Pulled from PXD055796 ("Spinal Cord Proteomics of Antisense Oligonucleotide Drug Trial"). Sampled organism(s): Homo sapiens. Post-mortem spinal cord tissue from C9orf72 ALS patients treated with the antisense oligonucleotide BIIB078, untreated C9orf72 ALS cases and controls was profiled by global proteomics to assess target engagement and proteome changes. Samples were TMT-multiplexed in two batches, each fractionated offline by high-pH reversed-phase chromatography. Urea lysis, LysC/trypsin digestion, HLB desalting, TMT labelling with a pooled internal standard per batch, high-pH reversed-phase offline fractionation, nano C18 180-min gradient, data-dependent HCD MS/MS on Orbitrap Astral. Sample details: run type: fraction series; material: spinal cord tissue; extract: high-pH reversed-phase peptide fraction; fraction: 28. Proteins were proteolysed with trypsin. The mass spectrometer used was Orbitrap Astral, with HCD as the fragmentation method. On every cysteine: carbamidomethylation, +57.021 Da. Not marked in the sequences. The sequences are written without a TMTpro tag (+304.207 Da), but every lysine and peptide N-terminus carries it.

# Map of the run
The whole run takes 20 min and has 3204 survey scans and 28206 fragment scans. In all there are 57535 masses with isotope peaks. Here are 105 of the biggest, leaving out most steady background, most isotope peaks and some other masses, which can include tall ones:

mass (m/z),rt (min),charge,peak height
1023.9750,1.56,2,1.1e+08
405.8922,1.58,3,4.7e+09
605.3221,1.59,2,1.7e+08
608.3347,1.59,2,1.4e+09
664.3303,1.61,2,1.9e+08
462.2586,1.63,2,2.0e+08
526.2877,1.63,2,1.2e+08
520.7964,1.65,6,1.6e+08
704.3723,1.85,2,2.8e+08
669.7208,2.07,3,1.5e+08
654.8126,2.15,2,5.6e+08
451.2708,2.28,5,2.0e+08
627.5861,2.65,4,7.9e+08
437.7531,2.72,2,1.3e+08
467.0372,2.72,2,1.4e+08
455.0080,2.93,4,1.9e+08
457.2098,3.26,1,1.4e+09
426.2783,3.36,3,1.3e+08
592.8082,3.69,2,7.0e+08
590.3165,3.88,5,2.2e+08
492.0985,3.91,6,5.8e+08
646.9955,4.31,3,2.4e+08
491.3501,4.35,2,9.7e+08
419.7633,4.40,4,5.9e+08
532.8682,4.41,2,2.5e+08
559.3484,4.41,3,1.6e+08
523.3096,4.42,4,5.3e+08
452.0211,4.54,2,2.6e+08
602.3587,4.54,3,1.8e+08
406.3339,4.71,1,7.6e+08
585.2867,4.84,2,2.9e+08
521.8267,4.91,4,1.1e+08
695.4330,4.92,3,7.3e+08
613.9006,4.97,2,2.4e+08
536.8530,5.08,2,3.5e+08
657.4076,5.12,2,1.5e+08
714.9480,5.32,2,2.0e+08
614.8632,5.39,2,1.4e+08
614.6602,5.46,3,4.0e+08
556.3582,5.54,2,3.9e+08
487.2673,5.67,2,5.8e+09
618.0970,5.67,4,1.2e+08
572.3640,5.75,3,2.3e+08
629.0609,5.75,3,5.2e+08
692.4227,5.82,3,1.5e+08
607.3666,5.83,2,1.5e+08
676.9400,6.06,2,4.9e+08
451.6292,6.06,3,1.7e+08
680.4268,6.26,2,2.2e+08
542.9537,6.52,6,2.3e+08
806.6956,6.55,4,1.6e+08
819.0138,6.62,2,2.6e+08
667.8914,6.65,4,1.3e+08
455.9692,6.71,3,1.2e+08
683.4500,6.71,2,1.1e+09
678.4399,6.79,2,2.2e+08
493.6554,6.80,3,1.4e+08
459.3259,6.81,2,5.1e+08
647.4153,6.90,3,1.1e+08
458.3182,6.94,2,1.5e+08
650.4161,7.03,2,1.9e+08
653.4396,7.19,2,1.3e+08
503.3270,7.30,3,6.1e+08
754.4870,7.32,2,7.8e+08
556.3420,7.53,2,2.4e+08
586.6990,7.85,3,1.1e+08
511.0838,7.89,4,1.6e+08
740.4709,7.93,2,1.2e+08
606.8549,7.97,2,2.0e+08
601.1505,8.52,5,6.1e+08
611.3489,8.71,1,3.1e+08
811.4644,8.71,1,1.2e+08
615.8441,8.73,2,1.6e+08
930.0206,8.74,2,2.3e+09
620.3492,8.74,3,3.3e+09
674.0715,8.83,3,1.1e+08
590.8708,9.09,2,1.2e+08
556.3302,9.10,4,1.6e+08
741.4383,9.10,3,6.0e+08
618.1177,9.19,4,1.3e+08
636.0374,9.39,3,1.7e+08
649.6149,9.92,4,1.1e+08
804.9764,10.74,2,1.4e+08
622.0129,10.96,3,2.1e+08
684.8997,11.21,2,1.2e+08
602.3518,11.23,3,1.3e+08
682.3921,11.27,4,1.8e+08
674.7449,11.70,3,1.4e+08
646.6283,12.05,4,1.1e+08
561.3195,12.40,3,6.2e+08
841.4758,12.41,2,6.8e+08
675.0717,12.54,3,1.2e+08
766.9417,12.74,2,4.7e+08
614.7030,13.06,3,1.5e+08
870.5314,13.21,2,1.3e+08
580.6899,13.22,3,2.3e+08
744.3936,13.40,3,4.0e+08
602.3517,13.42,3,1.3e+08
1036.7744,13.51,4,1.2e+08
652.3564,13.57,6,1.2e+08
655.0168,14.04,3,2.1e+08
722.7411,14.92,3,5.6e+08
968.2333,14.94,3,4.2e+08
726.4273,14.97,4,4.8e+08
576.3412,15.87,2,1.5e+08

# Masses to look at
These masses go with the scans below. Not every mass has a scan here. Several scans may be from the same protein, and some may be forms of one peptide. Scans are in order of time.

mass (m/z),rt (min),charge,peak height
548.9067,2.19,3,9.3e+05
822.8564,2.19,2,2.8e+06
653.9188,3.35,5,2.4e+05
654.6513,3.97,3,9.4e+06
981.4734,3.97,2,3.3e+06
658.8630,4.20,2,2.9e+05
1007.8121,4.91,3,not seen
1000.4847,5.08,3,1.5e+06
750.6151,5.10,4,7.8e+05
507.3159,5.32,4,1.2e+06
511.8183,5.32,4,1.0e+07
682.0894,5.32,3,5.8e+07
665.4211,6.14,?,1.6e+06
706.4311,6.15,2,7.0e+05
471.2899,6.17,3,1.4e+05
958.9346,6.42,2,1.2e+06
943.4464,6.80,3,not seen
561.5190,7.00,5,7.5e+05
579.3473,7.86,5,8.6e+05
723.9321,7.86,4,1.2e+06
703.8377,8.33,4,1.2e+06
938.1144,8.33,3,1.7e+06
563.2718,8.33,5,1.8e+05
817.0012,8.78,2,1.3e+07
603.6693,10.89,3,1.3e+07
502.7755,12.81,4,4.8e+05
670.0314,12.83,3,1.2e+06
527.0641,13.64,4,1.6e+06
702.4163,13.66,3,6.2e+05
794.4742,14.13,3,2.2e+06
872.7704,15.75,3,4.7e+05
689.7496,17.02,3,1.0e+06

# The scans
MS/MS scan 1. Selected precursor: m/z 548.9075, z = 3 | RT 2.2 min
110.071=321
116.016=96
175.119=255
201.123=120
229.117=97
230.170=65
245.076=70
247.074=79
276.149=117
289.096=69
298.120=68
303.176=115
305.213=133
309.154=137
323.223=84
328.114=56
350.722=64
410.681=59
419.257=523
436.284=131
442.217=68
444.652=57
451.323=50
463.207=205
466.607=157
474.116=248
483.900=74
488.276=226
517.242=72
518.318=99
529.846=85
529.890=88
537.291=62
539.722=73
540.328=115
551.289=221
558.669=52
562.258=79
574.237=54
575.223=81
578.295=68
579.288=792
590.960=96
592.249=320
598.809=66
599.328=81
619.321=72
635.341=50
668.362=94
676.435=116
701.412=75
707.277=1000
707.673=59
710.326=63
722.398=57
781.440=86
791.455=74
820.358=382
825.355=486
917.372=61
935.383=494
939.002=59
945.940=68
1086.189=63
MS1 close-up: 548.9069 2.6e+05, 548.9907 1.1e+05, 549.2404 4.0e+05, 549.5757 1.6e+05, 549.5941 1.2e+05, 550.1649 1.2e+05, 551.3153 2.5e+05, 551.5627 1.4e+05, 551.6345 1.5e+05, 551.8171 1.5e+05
Best match: NCMDIDECQR
Confidence: 99%
Source protein: Fibrillin-1 (FBN1, P35555)
Labelled peaks:
175.119 → y1
201.123 → internal DI-28
229.117 → internal DI
245.076 → internal DE
247.074 → internal MD
289.096 → internal CQ
303.176 → y2
305.213 → whole tag
410.681 → y6^2
419.257 → b1
463.207 → y3
551.289 → a2
562.258 → b2-17
574.237 → y4-18
575.223 → y4-17
579.288 → b2
592.249 → y4
707.277 → y5
710.326 → b3
820.358 → y6
825.355 → b4
917.372 → y7-18
935.383 → y7

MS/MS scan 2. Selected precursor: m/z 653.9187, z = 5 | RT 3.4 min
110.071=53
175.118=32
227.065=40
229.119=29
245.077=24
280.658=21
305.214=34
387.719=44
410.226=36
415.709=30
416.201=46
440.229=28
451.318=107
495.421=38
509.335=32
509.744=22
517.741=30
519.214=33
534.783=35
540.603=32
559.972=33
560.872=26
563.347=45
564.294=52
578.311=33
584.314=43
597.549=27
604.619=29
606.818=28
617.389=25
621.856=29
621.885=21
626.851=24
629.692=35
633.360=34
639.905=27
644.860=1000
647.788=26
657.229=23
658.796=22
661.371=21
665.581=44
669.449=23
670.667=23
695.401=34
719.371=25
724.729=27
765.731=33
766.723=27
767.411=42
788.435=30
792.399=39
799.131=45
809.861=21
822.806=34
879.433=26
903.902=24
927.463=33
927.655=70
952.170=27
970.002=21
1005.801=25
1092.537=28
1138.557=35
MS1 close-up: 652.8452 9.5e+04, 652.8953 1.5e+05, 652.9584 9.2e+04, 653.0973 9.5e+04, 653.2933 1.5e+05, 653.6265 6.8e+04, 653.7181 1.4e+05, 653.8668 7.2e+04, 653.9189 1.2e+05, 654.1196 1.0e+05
Best match: no peptide assigned

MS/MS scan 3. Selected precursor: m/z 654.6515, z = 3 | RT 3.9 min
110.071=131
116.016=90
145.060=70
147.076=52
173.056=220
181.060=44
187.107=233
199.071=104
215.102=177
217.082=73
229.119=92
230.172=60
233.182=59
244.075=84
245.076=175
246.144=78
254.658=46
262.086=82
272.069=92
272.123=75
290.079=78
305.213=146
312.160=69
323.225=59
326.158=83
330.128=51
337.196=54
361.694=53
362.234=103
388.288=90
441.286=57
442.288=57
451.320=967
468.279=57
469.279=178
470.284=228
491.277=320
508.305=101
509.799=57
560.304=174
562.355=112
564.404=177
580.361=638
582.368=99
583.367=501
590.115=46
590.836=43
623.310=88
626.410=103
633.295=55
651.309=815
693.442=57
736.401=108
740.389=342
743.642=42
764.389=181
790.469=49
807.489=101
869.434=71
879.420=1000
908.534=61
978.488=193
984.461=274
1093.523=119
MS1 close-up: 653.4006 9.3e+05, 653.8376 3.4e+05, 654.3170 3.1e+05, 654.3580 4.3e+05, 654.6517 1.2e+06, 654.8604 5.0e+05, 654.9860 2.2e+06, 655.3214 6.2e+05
Best match: GECIDVDECEK
Confidence: 99%
Source protein: Fibrillin-1 (FBN1, P35555)
Labelled peaks:
187.107 → internal DV-28
215.102 → internal DV
217.082 → internal DE-28
229.119 → internal ID
245.076 → internal DE
262.086 → internal EC-28
272.069 → internal EC-18
290.079 → internal EC
305.213 → whole tag
330.128 → internal DVD
361.694 → y3-18^2
362.234 → b1
451.320 → y1
491.277 → b2
562.355 → y2-18
580.361 → y2
623.310 → a3
633.295 → b3-18
651.309 → b3
736.401 → a4
740.389 → y3
764.389 → b4
869.434 → y4
879.420 → b5
978.488 → b6
984.461 → y5
1093.523 → b7

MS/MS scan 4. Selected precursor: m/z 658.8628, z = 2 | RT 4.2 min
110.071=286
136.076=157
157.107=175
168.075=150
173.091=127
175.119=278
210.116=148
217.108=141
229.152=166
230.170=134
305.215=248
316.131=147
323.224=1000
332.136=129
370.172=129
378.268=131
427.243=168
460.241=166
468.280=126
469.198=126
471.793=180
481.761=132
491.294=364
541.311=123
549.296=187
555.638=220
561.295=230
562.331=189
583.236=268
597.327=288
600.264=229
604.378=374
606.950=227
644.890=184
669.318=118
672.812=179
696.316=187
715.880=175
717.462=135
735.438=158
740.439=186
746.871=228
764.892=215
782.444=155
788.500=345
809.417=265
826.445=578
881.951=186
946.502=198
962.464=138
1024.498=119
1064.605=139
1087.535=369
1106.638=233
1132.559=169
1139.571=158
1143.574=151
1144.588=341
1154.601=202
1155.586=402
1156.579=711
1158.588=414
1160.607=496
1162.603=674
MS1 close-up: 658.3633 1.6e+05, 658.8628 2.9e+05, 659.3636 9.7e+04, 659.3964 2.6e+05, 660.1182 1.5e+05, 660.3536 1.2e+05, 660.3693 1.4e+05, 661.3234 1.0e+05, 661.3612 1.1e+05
Best match: WLLAHCGR
Confidence: 95%
Source protein: DNA-dependent protein kinase catalytic subunit (PRKDC, P78527)
Labelled peaks:
110.071 → immonium H
157.107 → y1-18
175.119 → y1
305.215 → whole tag
491.294 → b1
583.236 → y5-17
600.264 → y5
604.378 → b2
717.462 → b3
788.500 → b4
809.417 → y7-17

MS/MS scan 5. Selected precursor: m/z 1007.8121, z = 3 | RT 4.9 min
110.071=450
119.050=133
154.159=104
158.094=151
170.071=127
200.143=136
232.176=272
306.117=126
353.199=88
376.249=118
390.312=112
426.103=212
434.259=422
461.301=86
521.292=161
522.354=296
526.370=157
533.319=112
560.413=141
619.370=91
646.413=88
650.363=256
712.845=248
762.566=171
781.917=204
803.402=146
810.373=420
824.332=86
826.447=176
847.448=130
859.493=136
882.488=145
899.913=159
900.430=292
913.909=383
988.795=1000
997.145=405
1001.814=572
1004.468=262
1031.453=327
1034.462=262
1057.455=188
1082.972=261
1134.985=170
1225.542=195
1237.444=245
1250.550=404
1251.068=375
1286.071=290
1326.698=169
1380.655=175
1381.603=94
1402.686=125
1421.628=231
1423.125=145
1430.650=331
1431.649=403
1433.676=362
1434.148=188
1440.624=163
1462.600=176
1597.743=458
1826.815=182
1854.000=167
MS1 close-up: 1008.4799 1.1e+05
Best match: ESPLQTPTEDGSEEPGSETSDAK with a sodium ion in place of a proton (+21.982 Da); the site is not settled
Confidence: 30%
Source protein: Microtubule-associated protein tau (MAPT, P10636), if the peptide is right
Labelled peaks:
434.259 → b1
521.292 → b2
522.354 → y2
619.370 → y3-18
859.493 → b5
1001.814 → precursor-18^3
1031.453 → y17^2
1251.068 → y21^2
1286.071 → y22-17^2
1597.743 → y13
1826.815 → b14

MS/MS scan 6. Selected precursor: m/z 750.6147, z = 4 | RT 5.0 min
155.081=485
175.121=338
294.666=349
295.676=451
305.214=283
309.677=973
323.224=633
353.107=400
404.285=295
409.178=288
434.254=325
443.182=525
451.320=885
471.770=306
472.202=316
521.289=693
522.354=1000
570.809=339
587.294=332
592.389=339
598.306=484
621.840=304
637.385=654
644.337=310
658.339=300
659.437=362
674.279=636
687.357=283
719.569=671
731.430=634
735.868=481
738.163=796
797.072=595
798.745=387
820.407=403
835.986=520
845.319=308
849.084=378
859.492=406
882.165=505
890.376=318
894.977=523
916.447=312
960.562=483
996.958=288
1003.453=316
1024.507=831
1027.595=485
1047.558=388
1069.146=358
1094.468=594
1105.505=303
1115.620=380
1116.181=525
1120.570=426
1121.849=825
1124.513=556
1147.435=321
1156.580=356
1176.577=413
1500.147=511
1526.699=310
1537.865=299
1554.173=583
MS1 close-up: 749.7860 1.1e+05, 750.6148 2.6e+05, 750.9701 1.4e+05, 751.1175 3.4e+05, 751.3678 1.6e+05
Best match: ESPLQTPTEDGSEEPGSETSDAK
Confidence: 90%
Source protein: Microtubule-associated protein tau (MAPT, P10636)
Labelled peaks:
305.214 → whole tag
434.254 → b1
451.320 → y1
521.289 → b2
522.354 → y2
598.306 → y9^2
637.385 → y3
731.430 → b4
859.492 → b5
1024.507 → y7-17

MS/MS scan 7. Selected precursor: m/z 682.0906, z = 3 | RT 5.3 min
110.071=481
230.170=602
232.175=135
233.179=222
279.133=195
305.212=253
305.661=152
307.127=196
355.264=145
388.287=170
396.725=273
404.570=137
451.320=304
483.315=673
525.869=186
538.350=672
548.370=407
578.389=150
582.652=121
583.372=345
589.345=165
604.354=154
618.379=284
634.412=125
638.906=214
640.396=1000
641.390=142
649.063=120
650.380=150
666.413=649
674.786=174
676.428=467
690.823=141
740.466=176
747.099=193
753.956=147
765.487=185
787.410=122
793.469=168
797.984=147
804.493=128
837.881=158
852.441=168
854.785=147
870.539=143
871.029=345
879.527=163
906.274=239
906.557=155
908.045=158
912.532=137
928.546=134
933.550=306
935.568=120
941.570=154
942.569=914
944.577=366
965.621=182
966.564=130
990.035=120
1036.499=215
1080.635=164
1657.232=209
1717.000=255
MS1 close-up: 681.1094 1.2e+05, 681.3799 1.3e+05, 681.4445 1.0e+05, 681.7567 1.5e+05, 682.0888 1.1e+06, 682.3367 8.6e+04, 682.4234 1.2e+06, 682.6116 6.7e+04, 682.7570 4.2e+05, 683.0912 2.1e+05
Best match: KLDLSNVQSK
Confidence: 99%
Source protein: Microtubule-associated protein tau (MAPT, P10636)
Labelled peaks:
305.212 → whole tag
451.320 → y1
483.315 → b3^2
538.350 → y2
583.372 → b5^2
640.396 → b6^2
666.413 → y3
676.428 → precursor-17^3
753.956 → b8^2
765.487 → y4
879.527 → y5
965.621 → b3
966.564 → y6

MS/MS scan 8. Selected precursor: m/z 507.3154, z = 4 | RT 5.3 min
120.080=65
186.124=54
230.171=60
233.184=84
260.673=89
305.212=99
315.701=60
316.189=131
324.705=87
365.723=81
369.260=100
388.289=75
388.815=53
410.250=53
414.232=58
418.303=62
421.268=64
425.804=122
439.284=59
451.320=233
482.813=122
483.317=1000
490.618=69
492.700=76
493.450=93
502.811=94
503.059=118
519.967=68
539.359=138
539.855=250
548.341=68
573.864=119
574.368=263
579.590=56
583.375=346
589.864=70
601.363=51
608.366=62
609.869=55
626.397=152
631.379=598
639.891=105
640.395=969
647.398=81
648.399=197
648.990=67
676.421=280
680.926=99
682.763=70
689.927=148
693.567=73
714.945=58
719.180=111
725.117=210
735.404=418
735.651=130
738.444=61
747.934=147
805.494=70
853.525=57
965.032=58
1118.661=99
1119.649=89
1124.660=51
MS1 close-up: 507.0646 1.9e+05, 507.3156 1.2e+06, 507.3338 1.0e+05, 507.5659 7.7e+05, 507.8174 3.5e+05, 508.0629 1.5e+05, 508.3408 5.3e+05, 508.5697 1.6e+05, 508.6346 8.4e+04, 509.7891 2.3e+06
Against scan 7, this peptide measures about 18.02 Da lighter. Shared peaks include scan 7's b3^2, b5^2, b6^2 and y1. Shifted by that mass: scan 7's y3 to 648.399.
Best match: KLDLSNVQS[Dehydrated]K
Confidence: 90%
Source protein: Microtubule-associated protein tau (MAPT, P10636)
Labelled peaks:
260.673 → y2^2
305.212 → whole tag
315.701 → y3-18^2
316.189 → y3-17^2
324.705 → y3^2
365.723 → y4-17^2
369.260 → b1^2
414.232 → internal LSNV
425.804 → b2^2
451.320 → y1
483.317 → b3^2
502.811 → precursor-18^4
503.059 → precursor-17^4
539.855 → b4^2
574.368 → b5-18^2
583.375 → b5^2
631.379 → y3-17
640.395 → b6^2
648.399 → y3
680.926 → b7-18^2
689.927 → b7^2

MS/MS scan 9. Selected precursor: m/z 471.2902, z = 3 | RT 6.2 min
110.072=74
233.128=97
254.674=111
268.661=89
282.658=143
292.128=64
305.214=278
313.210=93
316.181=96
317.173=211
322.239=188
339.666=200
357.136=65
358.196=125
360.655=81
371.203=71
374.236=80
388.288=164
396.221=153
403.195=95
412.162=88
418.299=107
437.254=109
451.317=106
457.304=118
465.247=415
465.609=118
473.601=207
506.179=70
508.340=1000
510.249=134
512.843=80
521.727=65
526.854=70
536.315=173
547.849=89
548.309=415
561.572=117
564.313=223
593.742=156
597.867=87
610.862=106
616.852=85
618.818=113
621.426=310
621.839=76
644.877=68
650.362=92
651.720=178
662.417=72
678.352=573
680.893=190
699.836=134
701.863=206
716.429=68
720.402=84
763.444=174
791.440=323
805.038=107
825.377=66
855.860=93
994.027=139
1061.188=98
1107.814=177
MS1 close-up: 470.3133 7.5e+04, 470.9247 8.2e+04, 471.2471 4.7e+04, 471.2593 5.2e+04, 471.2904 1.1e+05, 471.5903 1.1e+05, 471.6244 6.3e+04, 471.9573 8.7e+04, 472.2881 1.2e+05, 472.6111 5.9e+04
Best match: CVNLIGK
Confidence: 99%
Source protein: Fibrillin-1 (FBN1, P35555)
Labelled peaks:
254.674 → y2^2
305.214 → whole tag
437.254 → a1
451.317 → y1
465.247 → b1
465.609 → precursor-17^3
508.340 → y2
536.315 → a2
564.313 → b2
621.426 → y3
650.362 → a3
678.352 → b3
763.444 → a4
791.440 → b4

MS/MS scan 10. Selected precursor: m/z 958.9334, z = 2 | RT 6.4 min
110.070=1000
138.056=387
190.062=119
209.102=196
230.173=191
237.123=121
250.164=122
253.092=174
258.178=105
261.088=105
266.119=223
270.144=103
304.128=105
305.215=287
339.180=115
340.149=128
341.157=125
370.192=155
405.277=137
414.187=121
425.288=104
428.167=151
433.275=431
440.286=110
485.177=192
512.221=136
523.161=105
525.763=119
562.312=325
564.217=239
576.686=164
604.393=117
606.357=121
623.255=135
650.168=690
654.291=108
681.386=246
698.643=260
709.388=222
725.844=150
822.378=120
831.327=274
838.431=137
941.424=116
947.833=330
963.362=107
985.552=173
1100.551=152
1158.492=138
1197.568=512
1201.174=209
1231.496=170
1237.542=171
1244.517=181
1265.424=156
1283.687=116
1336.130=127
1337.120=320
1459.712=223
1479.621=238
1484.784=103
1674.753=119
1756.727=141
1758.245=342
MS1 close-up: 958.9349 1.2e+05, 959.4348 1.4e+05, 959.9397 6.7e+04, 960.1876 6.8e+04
Best match: QEFEVMEDHAGTYG
Confidence: 35%
Source protein: Microtubule-associated protein tau (MAPT, P10636), if the peptide is right
Labelled peaks:
110.070 → immonium H
305.215 → whole tag
340.149 → y3
405.277 → a1
433.275 → b1
562.312 → b2
681.386 → a3
709.388 → b3
831.327 → y8-18
838.431 → b4
1197.568 → b7

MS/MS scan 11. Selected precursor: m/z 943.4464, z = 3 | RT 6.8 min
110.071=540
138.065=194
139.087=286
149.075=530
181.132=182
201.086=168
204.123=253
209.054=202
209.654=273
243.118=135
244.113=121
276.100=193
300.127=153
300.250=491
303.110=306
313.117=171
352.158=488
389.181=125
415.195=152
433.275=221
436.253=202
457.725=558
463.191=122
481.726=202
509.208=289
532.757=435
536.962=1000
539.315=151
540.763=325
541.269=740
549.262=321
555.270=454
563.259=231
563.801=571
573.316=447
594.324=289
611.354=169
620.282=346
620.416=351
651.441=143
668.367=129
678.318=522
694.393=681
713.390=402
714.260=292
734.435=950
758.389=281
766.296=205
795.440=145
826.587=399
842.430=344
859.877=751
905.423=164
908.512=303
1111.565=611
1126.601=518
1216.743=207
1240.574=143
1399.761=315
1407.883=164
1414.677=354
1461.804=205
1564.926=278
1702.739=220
Best match: MHSMNGFMYGNQPGLTM[Oxidation]CK
Confidence: 99%
Source protein: Ceruloplasmin (CP, P00450)
Labelled peaks:
110.071 → immonium H
436.253 → b1
481.726 → b6^2
555.270 → b7^2
563.801 → y7^2
573.316 → b2
594.324 → y2-17
611.354 → y2
694.393 → y3-64
758.389 → y3
795.440 → y4-64
905.423 → b5
1126.601 → y7
1240.574 → b8
1414.677 → precursor^2
1702.739 → b12

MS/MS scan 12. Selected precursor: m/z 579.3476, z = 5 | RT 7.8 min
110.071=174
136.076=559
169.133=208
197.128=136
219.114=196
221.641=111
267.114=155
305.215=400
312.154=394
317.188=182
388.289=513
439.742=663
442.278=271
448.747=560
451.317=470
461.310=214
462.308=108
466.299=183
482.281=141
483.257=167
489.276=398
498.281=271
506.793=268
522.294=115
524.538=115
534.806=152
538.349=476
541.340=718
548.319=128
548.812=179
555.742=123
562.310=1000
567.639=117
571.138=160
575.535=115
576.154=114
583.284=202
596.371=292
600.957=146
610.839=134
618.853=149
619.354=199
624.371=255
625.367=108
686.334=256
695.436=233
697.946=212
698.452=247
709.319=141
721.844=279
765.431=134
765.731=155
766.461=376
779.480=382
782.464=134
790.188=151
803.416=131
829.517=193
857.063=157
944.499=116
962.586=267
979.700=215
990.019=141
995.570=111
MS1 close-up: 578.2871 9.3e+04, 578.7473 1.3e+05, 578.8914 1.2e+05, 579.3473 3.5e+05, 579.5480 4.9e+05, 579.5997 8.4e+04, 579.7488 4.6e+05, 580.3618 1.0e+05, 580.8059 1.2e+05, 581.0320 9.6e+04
Best match: HVPGGGSVQIVYKPVDLSK
Confidence: 99%
Source protein: Microtubule-associated protein tau (MAPT, P10636)
Labelled peaks:
110.071 → immonium H
136.076 → immonium Y
169.133 → internal VP-28
197.128 → internal VP
221.641 → b1^2
305.215 → whole tag
312.154 → internal PVD
439.742 → b7-18^2
442.278 → b1
448.747 → b7^2
451.317 → y1
489.276 → b8-18^2
498.281 → b8^2
538.349 → y2
541.340 → b2
562.310 → b9^2
596.371 → internal YK
618.853 → b10^2
619.354 → b10^2 13C
695.436 → y13^3
697.946 → y7^2
698.452 → y7^2 13C
766.461 → y4
779.480 → y8^2
962.586 → y6
995.570 → b8

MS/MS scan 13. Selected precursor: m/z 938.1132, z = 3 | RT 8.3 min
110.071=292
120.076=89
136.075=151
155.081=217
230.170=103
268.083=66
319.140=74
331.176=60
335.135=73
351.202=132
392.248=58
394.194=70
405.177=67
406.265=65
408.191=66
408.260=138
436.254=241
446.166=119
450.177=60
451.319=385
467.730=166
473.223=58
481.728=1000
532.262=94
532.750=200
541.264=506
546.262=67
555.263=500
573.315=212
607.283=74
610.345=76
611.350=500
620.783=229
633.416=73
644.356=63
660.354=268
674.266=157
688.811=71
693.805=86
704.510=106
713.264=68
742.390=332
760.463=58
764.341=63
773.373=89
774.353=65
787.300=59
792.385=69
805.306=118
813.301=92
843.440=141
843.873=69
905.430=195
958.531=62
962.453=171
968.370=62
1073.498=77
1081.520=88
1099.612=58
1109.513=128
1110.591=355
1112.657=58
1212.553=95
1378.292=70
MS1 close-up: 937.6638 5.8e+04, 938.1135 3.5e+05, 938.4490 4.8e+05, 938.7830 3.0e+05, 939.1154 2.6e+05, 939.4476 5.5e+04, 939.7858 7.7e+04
Compared with scan 11, this peptide measures about 16.00 Da lighter. The peaks in common include scan 11's b1, b2, b5, b6^2, b7^2 and y2. Shifted by that mass: scan 11's y3 to 742.390, y7 to 1110.591.
Best match: MHSMNGFMYGNQPGLTMCK
Confidence: 99%
Source protein: Ceruloplasmin (CP, P00450)
Labelled peaks:
110.071 → immonium H
136.075 → immonium Y
155.081 → internal PG
319.140 → internal NGF
335.135 → internal YGN
408.260 → a1
436.254 → b1
450.177 → internal MNGF
451.319 → y1
481.728 → b6^2
546.262 → b7-18^2
555.263 → b7^2
573.315 → b2
611.350 → y2
620.783 → b8^2
660.354 → b3
693.805 → b9-17^2
742.390 → y3
773.373 → b4-18
843.440 → y4
905.430 → b5
962.453 → b6
1081.520 → a7
1109.513 → b7
1110.591 → y7

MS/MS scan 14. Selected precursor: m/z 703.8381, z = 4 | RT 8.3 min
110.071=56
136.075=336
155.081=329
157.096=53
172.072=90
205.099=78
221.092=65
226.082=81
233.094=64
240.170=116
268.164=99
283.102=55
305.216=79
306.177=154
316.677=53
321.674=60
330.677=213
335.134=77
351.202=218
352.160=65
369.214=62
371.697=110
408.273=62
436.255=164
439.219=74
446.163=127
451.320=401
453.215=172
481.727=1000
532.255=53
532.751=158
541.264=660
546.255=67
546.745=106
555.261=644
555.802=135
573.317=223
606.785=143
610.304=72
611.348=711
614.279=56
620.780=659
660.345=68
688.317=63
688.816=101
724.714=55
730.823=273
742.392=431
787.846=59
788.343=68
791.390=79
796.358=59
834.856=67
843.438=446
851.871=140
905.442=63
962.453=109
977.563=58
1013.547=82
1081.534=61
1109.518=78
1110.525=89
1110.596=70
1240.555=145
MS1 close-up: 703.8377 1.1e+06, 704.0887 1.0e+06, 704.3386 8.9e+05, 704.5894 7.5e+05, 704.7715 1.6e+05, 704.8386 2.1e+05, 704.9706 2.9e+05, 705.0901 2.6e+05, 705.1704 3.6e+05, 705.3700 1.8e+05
The same neutral mass as scan 13, in a different charge state and at about the same time. Recurring here: that scan's b7, b7^2, b8^2, y1, y2, y3, y4 and y7.
Best match: MHSMNGFMYGNQPGLTMCK
Confidence: 99%
Source protein: Ceruloplasmin (CP, P00450)
Labelled peaks:
110.071 → immonium H
136.075 → immonium Y
155.081 → internal PG
172.072 → internal NG
205.099 → internal GF
221.092 → internal YG
233.094 → internal TM
268.164 → internal PGL
305.216 → whole tag
306.177 → y2^2
321.674 → b3-18^2
330.677 → b3^2
335.134 → internal YGN
369.214 → internal PGLT
371.697 → y3^2
436.255 → b1
451.320 → y1
453.215 → b5^2
481.727 → b6^2
546.255 → b7-18^2
546.745 → b7-17^2
555.261 → b7^2
555.802 → y7^2
573.317 → b2
611.348 → y2
620.780 → b8^2
660.345 → b3
730.823 → b10^2
742.392 → y3
787.846 → b11^2
788.343 → b11^2 13C
791.390 → b4
843.438 → y4
851.871 → b12^2
905.442 → b5
962.453 → b6
1013.547 → y6
1109.518 → b7
1110.525 → b7 13C
1110.596 → y7
1240.555 → b8

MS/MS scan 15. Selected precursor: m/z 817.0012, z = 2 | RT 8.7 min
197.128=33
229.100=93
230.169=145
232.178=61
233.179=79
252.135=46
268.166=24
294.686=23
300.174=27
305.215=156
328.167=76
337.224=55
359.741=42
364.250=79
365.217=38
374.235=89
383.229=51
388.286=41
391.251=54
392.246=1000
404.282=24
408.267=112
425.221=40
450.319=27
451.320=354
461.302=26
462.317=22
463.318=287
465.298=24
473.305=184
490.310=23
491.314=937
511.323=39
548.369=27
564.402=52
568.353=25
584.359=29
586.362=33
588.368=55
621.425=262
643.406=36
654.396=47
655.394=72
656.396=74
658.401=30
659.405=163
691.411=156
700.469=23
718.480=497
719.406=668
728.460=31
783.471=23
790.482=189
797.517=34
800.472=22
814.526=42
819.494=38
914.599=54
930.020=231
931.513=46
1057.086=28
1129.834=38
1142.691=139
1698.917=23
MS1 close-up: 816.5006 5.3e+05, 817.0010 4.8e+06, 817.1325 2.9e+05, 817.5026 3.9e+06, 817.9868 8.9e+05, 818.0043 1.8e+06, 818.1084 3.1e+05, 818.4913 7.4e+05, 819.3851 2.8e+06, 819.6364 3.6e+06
Best match: SVPMVPPGIK
Confidence: 99%
Source protein: Lumican (LUM, P51884)
Labelled peaks:
197.128 → internal VP
229.100 → internal PM
252.135 → internal PPG
268.166 → internal PGI
305.215 → whole tag
328.167 → internal VPM
364.250 → a1
365.217 → internal PPGI
392.246 → b1
408.267 → y5^2
425.221 → internal PMVP
451.320 → y1
463.318 → a2
473.305 → b2-18
491.314 → b2
564.402 → y2
588.368 → b3
621.425 → y3
691.411 → a4
700.469 → y4-18
718.480 → y4
719.406 → b4
800.472 → b5-18
914.599 → y6
1142.691 → y8

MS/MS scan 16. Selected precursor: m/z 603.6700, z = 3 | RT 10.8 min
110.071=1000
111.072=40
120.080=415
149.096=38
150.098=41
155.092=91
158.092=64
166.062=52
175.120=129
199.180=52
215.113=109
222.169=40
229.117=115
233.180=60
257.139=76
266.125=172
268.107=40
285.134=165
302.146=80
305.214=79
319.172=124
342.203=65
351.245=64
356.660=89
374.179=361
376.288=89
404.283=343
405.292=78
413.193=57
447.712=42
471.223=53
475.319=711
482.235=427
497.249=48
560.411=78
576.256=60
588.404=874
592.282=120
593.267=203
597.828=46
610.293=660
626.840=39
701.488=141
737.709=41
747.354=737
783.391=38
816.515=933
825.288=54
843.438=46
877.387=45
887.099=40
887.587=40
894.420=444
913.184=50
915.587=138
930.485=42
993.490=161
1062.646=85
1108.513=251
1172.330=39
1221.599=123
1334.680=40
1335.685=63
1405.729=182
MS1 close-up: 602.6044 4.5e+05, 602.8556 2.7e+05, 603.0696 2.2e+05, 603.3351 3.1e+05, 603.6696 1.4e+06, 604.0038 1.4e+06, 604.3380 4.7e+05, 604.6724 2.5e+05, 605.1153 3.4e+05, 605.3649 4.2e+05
Best match: VALIDVFHQYSGR
Confidence: 99%
Source protein: Protein S100-B (S100B, P04271)
Labelled peaks:
110.071 → immonium H
120.080 → immonium F
158.092 → y1-17
175.120 → y1
215.113 → y2-17
229.117 → internal ID
257.139 → internal FH-28
266.125 → internal HQ
285.134 → internal FH
302.146 → y3-17
305.214 → whole tag
319.172 → y3
342.203 → internal LID
374.179 → y6^2
376.288 → a1
404.283 → b1
413.193 → internal FHQ
447.712 → y7^2
475.319 → b2
482.235 → y4
497.249 → y8^2
560.411 → a3
576.256 → internal FHQY
588.404 → b3
592.282 → y5-18
593.267 → y5-17
610.293 → y5
701.488 → b4
747.354 → y6
816.515 → b5
877.387 → y7-17
887.587 → a6
894.420 → y7
915.587 → b6
993.490 → y8
1062.646 → b7
1108.513 → y9
1221.599 → y10
1334.680 → y11
1335.685 → y11 13C
1405.729 → y12

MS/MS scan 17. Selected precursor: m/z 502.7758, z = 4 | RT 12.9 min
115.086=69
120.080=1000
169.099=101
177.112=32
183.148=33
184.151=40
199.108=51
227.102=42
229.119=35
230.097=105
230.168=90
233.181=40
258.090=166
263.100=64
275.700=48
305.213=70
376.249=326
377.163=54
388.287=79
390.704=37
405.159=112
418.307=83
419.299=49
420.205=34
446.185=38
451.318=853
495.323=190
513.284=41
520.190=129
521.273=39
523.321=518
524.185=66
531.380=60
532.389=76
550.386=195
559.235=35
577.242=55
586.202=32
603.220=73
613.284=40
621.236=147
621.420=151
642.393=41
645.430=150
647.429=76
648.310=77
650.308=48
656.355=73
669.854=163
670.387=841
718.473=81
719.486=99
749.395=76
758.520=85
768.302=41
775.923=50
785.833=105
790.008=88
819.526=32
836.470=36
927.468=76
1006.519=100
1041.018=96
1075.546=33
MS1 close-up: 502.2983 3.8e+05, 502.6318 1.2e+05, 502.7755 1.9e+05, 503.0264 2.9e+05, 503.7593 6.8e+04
Best match: AFFPCFDTPAVK
Confidence: 99%
Source protein: Aminopeptidase B (RNPEP, Q9H4A4)
Labelled peaks:
120.080 → immonium F
199.108 → internal TP
258.090 → internal PC
263.100 → internal FD
275.700 → y2^2
305.213 → whole tag
376.249 → b1
405.159 → internal FPC
451.318 → y1
495.323 → a2
523.321 → b2
550.386 → y2
621.420 → y3
642.393 → a3
669.854 → y9^2
670.387 → b3
718.473 → y4
819.526 → y5
927.468 → b5

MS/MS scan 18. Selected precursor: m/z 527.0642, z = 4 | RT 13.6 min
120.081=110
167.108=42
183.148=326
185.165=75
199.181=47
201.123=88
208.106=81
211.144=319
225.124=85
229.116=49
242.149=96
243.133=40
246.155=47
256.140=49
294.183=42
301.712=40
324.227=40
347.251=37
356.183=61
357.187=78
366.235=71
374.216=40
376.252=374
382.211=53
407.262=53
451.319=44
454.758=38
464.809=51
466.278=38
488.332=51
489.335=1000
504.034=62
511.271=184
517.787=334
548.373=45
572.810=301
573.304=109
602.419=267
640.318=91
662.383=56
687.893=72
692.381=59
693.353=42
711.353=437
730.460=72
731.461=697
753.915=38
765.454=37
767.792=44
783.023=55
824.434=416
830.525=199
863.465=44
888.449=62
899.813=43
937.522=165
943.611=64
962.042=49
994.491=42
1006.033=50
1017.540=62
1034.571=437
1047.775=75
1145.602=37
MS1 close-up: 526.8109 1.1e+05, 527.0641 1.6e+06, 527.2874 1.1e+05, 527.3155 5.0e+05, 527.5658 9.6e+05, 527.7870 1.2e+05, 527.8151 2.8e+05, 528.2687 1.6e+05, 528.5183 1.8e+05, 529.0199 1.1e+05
Best match: ALIEVLQPLIAEHQAR
Confidence: 99%
Source protein: Tryptophan--tRNA ligase, cytoplasmic (WARS1, P23381)
Labelled peaks:
183.148 → internal PL-28
201.123 → internal EV-28
211.144 → internal PL
225.124 → internal IE-18
229.116 → internal EV
242.149 → internal LQ
243.133 → internal IE
246.155 → y2
256.140 → y4^2
324.227 → internal PLI
356.183 → y6^2
357.187 → y3-17
374.216 → y3
376.252 → b1
489.335 → b2
511.271 → y4
517.787 → y9^2
572.810 → y10-18^2
573.304 → y10-17^2
602.419 → b3
640.318 → y5
687.893 → y12^2
711.353 → y6
731.461 → b4
824.434 → y7
830.525 → b5
937.522 → y8
943.611 → b6
1017.540 → y9-17
1034.571 → y9
1145.602 → y10-17

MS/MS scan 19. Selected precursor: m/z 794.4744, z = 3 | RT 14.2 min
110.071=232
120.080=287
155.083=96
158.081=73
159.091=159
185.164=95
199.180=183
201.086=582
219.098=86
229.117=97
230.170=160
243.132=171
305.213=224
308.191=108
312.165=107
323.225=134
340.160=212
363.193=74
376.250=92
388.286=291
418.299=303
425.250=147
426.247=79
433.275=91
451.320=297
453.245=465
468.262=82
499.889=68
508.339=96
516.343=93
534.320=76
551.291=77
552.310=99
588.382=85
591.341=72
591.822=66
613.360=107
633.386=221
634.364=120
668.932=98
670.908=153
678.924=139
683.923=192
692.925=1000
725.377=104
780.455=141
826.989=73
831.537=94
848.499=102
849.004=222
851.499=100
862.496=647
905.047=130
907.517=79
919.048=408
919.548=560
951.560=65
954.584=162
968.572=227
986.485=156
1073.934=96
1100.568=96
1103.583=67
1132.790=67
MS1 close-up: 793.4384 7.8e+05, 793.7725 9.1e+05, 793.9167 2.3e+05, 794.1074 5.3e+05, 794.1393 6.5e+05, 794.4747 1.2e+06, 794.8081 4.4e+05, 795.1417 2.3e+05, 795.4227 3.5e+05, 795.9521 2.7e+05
Best match: QSLFATKPGGGALVLLEA picked at isotope +1
Confidence: 99%
Source protein: N-acetylgalactosamine kinase (GALK2, Q01415)
Labelled peaks:
120.080 → immonium F
201.086 → y2-18
219.098 → y2
305.213 → whole tag
340.160 → internal PGGGA
433.275 → b1
453.245 → internal PGGGAL
633.386 → b3
683.923 → b7-18^2
692.925 → b7^2
780.455 → b4
826.989 → b11^2
851.499 → b5
862.496 → b12^2
919.048 → b13^2
919.548 → b13^2 13C
968.572 → b14^2

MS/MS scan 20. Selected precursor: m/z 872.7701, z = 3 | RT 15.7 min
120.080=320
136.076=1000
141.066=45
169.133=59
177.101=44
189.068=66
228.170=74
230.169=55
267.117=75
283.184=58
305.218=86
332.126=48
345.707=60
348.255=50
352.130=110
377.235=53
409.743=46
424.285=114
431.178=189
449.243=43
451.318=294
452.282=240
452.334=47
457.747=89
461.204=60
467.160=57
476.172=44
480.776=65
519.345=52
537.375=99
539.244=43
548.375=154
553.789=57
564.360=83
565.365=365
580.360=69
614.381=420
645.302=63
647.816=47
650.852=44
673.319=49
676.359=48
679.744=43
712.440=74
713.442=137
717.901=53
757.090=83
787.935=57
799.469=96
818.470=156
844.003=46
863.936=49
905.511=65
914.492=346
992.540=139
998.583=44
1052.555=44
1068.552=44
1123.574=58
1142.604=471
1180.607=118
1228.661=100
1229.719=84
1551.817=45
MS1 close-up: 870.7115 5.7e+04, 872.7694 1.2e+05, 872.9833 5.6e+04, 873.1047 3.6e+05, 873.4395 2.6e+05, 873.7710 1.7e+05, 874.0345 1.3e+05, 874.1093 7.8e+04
Best match: FIFSDLDYMGMSSGFYK
Confidence: 99%
Source protein: Tryptophan--tRNA ligase, cytoplasmic (WARS1, P23381)
Labelled peaks:
120.080 → immonium F
136.076 → immonium Y
189.068 → internal MG
352.130 → internal YMG
409.743 → y4^2
424.285 → a1
431.178 → internal SDLD
451.318 → y1
452.282 → b1
467.160 → internal DYMG
537.375 → a2
553.789 → y7-17^2
565.365 → b2
614.381 → y2
647.816 → y9-17^2
712.440 → b3
799.469 → b4
818.470 → y4
905.511 → y5
914.492 → b5
992.540 → y6
1123.574 → y7
1142.604 → b7
1180.607 → y8

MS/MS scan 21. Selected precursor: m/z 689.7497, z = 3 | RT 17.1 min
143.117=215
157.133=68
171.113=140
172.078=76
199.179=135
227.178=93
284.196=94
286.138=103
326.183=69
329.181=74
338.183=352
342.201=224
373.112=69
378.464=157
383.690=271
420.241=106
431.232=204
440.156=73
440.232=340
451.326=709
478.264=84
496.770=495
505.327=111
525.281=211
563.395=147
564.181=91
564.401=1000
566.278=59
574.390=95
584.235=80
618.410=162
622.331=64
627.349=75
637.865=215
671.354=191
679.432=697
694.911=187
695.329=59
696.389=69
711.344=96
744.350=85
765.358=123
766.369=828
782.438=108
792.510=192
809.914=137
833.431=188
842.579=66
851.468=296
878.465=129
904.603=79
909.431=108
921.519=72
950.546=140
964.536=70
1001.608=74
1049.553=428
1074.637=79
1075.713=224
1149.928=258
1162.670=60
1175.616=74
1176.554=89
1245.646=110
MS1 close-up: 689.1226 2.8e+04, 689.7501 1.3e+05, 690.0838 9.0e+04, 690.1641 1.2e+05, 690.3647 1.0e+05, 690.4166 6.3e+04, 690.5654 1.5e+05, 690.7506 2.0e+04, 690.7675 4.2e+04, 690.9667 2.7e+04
Best match: TECALLGLLLDLK
Confidence: 99%
Source protein: Plasma membrane calcium-transporting ATPase 1 (ATP2B1, P20020)
Labelled peaks:
284.196 → internal LLG
342.201 → internal LLD
451.326 → y1
564.401 → y2
679.432 → y3
695.329 → b3
766.369 → b4
792.510 → y4
1049.553 → b7
1075.713 → y7

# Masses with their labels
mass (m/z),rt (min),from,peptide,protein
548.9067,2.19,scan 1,NCMDIDECQR,FBN1
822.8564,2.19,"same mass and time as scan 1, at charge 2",NCMDIDECQR,FBN1
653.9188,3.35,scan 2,unknown,-
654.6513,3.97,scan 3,GECIDVDECEK,FBN1
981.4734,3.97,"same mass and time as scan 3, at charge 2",GECIDVDECEK,FBN1
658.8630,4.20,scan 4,WLLAHCGR,PRKDC
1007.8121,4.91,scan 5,ESPLQTPTEDGSEEPGSETSDAK with a sodium ion in place of a proton (+21.982 Da); the site is not settled (only a guess),"MAPT, if the peptide is right"
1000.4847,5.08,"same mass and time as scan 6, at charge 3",ESPLQTPTEDGSEEPGSETSDAK,MAPT
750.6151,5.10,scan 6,ESPLQTPTEDGSEEPGSETSDAK,MAPT
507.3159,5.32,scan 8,KLDLSNVQS[Dehydrated]K,MAPT
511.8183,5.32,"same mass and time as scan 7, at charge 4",KLDLSNVQSK,MAPT
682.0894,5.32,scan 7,KLDLSNVQSK,MAPT
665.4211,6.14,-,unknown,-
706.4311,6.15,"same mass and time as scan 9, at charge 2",CVNLIGK,FBN1
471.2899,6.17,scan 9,CVNLIGK,FBN1
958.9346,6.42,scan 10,QEFEVMEDHAGTYG (only a guess),"MAPT, if the peptide is right"
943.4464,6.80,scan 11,MHSMNGFMYGNQPGLTM[Oxidation]CK,CP
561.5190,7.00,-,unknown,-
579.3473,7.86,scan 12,HVPGGGSVQIVYKPVDLSK,MAPT
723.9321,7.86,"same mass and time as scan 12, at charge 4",HVPGGGSVQIVYKPVDLSK,MAPT
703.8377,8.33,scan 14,MHSMNGFMYGNQPGLTMCK,CP
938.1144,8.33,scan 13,MHSMNGFMYGNQPGLTMCK,CP
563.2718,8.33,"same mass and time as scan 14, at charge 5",MHSMNGFMYGNQPGLTMCK,CP
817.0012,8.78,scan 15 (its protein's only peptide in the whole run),SVPMVPPGIK,LUM (rests on one peptide)
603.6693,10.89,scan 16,VALIDVFHQYSGR,S100B
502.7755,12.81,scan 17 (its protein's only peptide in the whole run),AFFPCFDTPAVK,RNPEP (rests on one peptide)
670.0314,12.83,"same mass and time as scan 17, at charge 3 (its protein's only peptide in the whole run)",AFFPCFDTPAVK,RNPEP (rests on one peptide)
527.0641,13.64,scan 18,ALIEVLQPLIAEHQAR,WARS1
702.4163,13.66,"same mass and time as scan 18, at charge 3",ALIEVLQPLIAEHQAR,WARS1
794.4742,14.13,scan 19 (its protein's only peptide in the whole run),QSLFATKPGGGALVLLEA picked at isotope +1,GALK2 (rests on one peptide)
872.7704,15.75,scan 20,FIFSDLDYMGMSSGFYK,WARS1
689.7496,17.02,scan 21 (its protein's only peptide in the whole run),TECALLGLLLDLK,ATP2B1 (rests on one peptide)

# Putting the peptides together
- Scans 1, 3 and 9: 3 peptides of Fibrillin-1 (FBN1, P35555). These scans cover residues 486-496, 1110-1119 and 1171-1177 of its 2871 residues.
- Scans 6, 7, 8 and 12: 3 peptides of Microtubule-associated protein tau (MAPT, P10636). These scans cover residues 45-67, 598-607 and 616-634 of its 758 residues. Scans 5 and 10 may belong here too.
- Scans 18 and 20: 2 peptides of Tryptophan--tRNA ligase, cytoplasmic (WARS1, P23381). These scans cover residues 233-249 and 433-448 of its 471 residues.